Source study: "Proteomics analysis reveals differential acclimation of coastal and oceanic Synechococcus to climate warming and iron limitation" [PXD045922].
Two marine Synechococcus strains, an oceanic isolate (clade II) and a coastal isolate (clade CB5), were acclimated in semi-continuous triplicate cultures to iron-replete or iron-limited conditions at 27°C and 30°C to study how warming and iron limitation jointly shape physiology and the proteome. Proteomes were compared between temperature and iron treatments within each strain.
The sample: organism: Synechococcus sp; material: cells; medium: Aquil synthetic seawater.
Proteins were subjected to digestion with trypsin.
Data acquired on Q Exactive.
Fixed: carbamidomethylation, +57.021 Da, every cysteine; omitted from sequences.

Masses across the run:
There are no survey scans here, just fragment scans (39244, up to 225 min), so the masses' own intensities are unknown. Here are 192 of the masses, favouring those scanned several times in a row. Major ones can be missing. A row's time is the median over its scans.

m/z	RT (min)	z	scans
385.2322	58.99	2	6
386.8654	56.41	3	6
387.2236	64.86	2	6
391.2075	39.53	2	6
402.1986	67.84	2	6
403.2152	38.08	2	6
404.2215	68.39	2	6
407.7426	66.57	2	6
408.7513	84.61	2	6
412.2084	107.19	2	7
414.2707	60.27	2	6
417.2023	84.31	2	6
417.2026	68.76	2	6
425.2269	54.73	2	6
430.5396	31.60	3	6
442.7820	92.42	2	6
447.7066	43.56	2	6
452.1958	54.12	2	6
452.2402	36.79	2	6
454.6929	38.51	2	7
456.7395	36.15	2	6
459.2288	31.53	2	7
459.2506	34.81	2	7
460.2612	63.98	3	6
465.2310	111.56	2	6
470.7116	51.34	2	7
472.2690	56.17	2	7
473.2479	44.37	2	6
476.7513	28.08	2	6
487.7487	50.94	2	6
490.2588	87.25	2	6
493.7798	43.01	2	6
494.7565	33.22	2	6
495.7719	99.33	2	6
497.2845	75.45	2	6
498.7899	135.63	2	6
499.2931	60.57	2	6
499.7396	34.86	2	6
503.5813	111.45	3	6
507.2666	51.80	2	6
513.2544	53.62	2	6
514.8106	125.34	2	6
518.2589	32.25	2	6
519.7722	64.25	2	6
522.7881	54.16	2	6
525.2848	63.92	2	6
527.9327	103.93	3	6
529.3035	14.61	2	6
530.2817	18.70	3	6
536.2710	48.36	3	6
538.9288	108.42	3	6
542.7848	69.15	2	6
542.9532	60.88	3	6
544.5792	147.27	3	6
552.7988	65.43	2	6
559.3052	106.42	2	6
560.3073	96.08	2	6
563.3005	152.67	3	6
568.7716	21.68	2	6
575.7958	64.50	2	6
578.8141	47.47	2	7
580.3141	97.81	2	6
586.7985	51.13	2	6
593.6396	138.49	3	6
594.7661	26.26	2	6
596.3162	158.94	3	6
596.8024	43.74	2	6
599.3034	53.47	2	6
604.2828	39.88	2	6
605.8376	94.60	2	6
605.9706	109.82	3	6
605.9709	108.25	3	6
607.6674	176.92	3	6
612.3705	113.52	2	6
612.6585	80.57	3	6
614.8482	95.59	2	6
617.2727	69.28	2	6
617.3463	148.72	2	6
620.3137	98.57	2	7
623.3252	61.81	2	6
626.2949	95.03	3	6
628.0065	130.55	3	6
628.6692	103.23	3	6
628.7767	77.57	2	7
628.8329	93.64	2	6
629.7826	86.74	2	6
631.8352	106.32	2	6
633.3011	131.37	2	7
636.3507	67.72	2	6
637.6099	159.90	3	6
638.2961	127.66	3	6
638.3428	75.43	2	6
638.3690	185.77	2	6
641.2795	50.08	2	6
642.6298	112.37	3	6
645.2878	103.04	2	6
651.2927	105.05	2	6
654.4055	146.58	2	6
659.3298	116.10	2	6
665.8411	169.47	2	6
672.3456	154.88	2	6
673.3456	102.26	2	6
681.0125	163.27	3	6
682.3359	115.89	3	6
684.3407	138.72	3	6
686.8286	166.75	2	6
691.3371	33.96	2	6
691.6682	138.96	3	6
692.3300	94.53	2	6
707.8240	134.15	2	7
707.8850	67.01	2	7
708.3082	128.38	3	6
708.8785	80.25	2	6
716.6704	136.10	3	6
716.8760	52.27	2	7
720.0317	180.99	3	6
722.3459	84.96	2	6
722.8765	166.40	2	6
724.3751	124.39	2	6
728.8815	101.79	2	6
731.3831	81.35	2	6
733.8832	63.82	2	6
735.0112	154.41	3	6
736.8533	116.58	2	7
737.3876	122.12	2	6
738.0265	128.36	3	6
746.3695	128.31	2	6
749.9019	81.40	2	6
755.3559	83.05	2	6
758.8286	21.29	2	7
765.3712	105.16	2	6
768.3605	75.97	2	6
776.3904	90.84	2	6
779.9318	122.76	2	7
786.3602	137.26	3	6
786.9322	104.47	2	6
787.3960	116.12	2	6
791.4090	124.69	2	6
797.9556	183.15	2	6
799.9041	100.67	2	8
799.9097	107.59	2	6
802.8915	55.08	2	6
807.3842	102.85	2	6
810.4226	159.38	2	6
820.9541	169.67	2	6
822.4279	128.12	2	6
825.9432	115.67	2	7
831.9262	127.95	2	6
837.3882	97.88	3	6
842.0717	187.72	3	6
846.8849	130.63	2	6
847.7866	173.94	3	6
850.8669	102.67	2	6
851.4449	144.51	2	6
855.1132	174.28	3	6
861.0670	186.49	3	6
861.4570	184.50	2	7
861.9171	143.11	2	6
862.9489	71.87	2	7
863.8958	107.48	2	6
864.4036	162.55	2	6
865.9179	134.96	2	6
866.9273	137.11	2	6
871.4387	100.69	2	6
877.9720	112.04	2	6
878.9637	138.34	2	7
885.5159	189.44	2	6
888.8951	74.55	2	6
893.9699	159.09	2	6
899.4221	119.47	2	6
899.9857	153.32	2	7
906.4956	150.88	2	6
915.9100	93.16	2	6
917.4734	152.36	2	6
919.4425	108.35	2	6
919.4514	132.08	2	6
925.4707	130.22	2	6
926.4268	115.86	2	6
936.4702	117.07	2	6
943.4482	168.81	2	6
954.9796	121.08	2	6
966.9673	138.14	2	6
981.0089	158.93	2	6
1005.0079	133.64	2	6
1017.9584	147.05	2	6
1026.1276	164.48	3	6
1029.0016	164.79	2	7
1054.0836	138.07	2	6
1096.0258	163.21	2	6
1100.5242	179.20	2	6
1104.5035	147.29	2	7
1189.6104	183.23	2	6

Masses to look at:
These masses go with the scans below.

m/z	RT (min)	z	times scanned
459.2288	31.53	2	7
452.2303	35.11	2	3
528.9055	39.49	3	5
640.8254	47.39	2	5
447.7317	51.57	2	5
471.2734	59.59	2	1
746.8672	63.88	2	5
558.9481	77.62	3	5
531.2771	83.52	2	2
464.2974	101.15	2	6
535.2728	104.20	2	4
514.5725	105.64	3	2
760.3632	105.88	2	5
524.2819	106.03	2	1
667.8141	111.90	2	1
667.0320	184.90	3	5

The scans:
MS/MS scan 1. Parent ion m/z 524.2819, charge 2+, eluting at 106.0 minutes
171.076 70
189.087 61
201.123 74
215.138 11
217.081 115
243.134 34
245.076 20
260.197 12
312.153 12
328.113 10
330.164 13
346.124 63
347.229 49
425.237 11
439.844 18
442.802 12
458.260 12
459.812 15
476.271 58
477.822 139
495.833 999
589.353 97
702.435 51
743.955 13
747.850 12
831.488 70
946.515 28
Candidate sequences:
1. TDEILESLK, probability 0.99
Fragment ions:
b2: 217.081
y5: 589.353
y7: 831.488
b3: 346.124
a2: 189.087
y4: 476.271
y6: 702.435
y3: 347.229
y8: 946.515
int LES: 330.164
y2: 260.197
y4-H2O: 458.260
int LES-H2O: 312.153
b3-H2O: 328.113

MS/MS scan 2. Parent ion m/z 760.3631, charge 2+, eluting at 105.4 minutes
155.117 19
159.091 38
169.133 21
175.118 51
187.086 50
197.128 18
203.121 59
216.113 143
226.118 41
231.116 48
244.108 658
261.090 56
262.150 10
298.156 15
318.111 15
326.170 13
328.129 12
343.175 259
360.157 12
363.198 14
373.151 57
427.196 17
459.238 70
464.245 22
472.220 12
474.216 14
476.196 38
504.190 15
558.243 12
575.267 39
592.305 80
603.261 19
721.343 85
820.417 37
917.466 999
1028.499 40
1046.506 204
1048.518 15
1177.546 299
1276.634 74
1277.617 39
Candidate sequences:
1. GWVMEPVEQTTSR, probability 0.99
Fragment ions:
y8: 917.466
b2: 244.108
y10: 1177.546
b3: 343.175
y9: 1046.506
a2: 216.113
y6: 721.343
y5: 592.305
y8 2+: 459.238
int VM-CO: 203.121
int ME: 261.090
y1: 175.118
int VM: 231.116
y9-H2O: 1028.499
a5: 575.267
W immonium: 159.091
y7: 820.417
y4: 464.245
int PV-CO: 169.133
b5: 603.261
int PV: 197.128
y3: 363.198
b4: 474.216
int EPV: 326.170
int VME: 360.157
y2: 262.150

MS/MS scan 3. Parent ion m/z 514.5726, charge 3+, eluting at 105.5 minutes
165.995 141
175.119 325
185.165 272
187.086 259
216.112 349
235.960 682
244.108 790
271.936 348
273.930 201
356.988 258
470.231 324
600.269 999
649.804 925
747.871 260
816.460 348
Candidate sequences:
1. GWVMEPVEQTTSR with a sodium ion in place of a proton (+21.982 Da); the site is not settled, probability 0.40
2. anything else, probability 0.60
Fragment ions:
y10 2+: 600.269
y11 2+: 649.804
b2: 244.108
a2: 216.112
y1: 175.119
y8 2+: 470.231

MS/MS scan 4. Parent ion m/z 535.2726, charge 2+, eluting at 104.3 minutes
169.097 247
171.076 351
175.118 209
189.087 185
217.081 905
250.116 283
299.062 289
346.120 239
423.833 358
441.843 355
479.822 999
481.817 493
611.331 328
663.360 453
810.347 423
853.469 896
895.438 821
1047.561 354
Against scan 1, the neutral mass is about 21.98 Da heavier. Shared peaks include scan 1's b2 and b3. Moved by the same mass: scan 1's y5 to 611.331, y7 to 853.469.
Candidate sequences:
1. TDEILESLK with a sodium ion in place of a proton (+21.982 Da); the site is not settled, probability 0.90
Fragment ions:
b2: 217.081
y7: 853.469
b7: 810.347
y5: 611.331
b3: 346.120
a2: 189.087

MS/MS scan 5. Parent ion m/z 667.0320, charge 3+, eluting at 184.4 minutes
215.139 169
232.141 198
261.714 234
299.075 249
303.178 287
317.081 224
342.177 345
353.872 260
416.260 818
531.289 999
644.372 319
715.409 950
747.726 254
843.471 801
Candidate sequences:
1. VNQIGSLTETLQAIDLAGR, probability 0.90
Fragment ions:
y5: 531.289
y7: 715.409
y4: 416.260
y8: 843.471
b3: 342.177
y6: 644.372
y3: 303.178
y2: 232.141
int LT: 215.139

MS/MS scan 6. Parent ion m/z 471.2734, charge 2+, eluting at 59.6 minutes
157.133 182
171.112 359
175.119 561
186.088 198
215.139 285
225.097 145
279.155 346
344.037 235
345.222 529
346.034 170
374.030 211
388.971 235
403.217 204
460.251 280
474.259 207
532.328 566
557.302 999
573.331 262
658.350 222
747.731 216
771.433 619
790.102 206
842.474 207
Candidate sequences:
1. VALTPDAVR, probability 0.99
Fragment ions:
y5: 557.302
y7: 771.433
y1: 175.119
y3: 345.222
b2: 171.112
y5 2+: 279.155
int LT: 215.139
y4: 460.251
y6: 658.350
y8: 842.474

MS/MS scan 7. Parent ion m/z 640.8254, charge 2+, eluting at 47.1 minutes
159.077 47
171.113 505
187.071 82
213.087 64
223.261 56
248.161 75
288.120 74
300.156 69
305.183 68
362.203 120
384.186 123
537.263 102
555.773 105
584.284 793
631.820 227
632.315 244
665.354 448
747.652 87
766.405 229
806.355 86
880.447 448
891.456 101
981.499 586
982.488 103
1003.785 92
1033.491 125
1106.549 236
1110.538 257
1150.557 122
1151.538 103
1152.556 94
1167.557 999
Candidate sequences: no reliable match

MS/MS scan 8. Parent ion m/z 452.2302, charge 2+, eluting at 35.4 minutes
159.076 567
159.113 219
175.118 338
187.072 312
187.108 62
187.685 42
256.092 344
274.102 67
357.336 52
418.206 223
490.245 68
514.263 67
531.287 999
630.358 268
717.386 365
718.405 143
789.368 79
Candidate sequences:
1. DASVLQDR, probability 0.99
Fragment ions:
y4: 531.287
a2: 159.076
y6: 717.386
b3-H2O: 256.092
y1: 175.118
b2: 187.072
y5: 630.358
y3: 418.206
int SV-CO: 159.113
b3: 274.102
y4-NH3: 514.263
int SV: 187.108

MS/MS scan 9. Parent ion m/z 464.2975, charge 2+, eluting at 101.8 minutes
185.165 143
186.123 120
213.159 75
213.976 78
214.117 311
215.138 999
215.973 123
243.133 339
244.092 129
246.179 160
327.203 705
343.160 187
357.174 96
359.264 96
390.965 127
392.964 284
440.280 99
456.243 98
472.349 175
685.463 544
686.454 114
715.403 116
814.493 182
Candidate sequences:
1. LENVLLVK, probability 0.99
Fragment ions:
a2: 215.138
int NVL: 327.203
y6: 685.463
b2: 243.133
int NV: 214.117
int ENV: 343.160
y7: 814.493
y4: 472.349
y2: 246.179
int VL-CO: 185.165
int EN: 244.092
int NV-CO: 186.123
b4: 456.243
y3: 359.264
b3: 357.174
int VL: 213.159

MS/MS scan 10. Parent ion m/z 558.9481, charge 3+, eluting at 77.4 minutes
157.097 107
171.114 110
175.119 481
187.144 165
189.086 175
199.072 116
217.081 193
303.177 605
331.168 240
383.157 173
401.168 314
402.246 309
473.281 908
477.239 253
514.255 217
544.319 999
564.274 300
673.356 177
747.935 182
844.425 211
Candidate sequences:
1. DTTTIVAEGNEAAVGAR, probability 0.99
Fragment ions:
y6: 544.319
y5: 473.281
y3: 303.177
y1: 175.119
b4-H2O: 401.168
y4: 402.246
b5-H2O: 514.255
y9: 844.425
b2: 217.081
y7: 673.356
a2: 189.086
b2-H2O: 199.072
int VA: 171.114
int VG: 157.097

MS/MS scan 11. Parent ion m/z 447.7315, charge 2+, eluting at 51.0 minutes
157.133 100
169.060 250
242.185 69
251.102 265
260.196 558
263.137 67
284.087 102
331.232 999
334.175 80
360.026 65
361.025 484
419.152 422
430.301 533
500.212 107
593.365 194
Candidate sequences:
1. EGDYVALK, probability 0.99
Fragment ions:
y3: 331.232
y2: 260.196
y4: 430.301
b2-H2O: 169.060
y5: 593.365
b3-H2O: 284.087
int YVA: 334.175
y2-H2O: 242.185
int YV: 263.137

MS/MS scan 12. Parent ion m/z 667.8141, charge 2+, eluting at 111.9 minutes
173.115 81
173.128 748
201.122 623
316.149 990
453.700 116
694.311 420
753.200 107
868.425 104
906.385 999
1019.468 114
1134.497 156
Candidate sequences:
1. SLDLPDEENFR, probability 0.90
Fragment ions:
y7: 906.385
b3: 316.149
a2: 173.128
b2: 201.122
y5: 694.311
y9: 1134.497
y7 2+: 453.700
y8: 1019.468

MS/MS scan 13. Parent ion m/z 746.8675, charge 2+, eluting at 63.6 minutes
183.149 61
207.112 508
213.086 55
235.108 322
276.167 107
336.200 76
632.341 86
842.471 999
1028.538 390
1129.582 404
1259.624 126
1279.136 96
Candidate sequences:
1. AYETGEPIVQETR, probability 0.99
Fragment ions:
y7: 842.471
a2: 207.112
y10: 1129.582
y9: 1028.538
b2: 235.108
y2: 276.167
y5: 632.341

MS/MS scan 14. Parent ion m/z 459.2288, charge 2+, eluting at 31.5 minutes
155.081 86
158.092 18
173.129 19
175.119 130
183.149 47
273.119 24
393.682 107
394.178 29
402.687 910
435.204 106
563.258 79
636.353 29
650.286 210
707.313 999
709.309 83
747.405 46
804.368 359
Candidate sequences:
1. LPGSQMER, probability 0.99
Fragment ions:
y6: 707.313
y7 2+: 402.687
y7: 804.368
y5: 650.286
y1: 175.119
y7-H2O 2+: 393.682
y3: 435.204
int PG: 155.081
y4: 563.258
a2: 183.149
y7-NH3 2+: 394.178
int GSQ: 273.119
y1-NH3: 158.092

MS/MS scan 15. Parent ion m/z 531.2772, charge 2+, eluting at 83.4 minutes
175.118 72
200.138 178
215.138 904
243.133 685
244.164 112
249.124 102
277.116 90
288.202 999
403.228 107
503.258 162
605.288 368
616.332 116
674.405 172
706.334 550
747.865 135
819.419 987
Candidate sequences:
1. LELTSDDLR, probability 0.99
Fragment ions:
y2: 288.202
y7: 819.419
a2: 215.138
b2: 243.133
y6: 706.334
y5: 605.288
y3: 403.228
y1: 175.118

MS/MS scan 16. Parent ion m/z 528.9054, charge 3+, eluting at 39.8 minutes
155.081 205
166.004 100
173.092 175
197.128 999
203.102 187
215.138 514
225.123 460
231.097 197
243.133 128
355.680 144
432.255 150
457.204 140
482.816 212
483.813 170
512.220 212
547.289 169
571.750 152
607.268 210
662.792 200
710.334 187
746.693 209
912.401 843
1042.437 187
Candidate sequences:
1. ELEATESDYDREK, probability 0.99
Fragment ions:
y7: 912.401
a2: 215.138
b2-H2O: 225.123
y8-H2O 2+: 512.220
y10 2+: 607.268
int AT-H2O: 155.081
int TE: 231.097
int TE-CO: 203.102
int AT: 173.092
y9 2+: 571.750
y3: 432.255
y5 2+: 355.680
b2: 243.133

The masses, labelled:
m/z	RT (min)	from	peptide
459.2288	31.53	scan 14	LPGSQMER
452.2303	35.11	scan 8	DASVLQDR
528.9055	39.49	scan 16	ELEATESDYDREK
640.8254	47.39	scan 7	unknown
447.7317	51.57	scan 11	EGDYVALK
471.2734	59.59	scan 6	VALTPDAVR
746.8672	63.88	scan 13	AYETGEPIVQETR
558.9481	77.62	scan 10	DTTTIVAEGNEAAVGAR
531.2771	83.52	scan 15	LELTSDDLR
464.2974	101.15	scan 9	LENVLLVK
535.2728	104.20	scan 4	TDEILESLK plus a sodium ion in place of a proton (+21.982 Da), site not determined
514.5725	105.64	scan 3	GWVMEPVEQTTSR plus a sodium ion in place of a proton (+21.982 Da), site not determined (only a guess)
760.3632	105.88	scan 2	GWVMEPVEQTTSR
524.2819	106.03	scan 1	TDEILESLK
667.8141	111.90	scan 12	SLDLPDEENFR
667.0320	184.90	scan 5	VNQIGSLTETLQAIDLAGR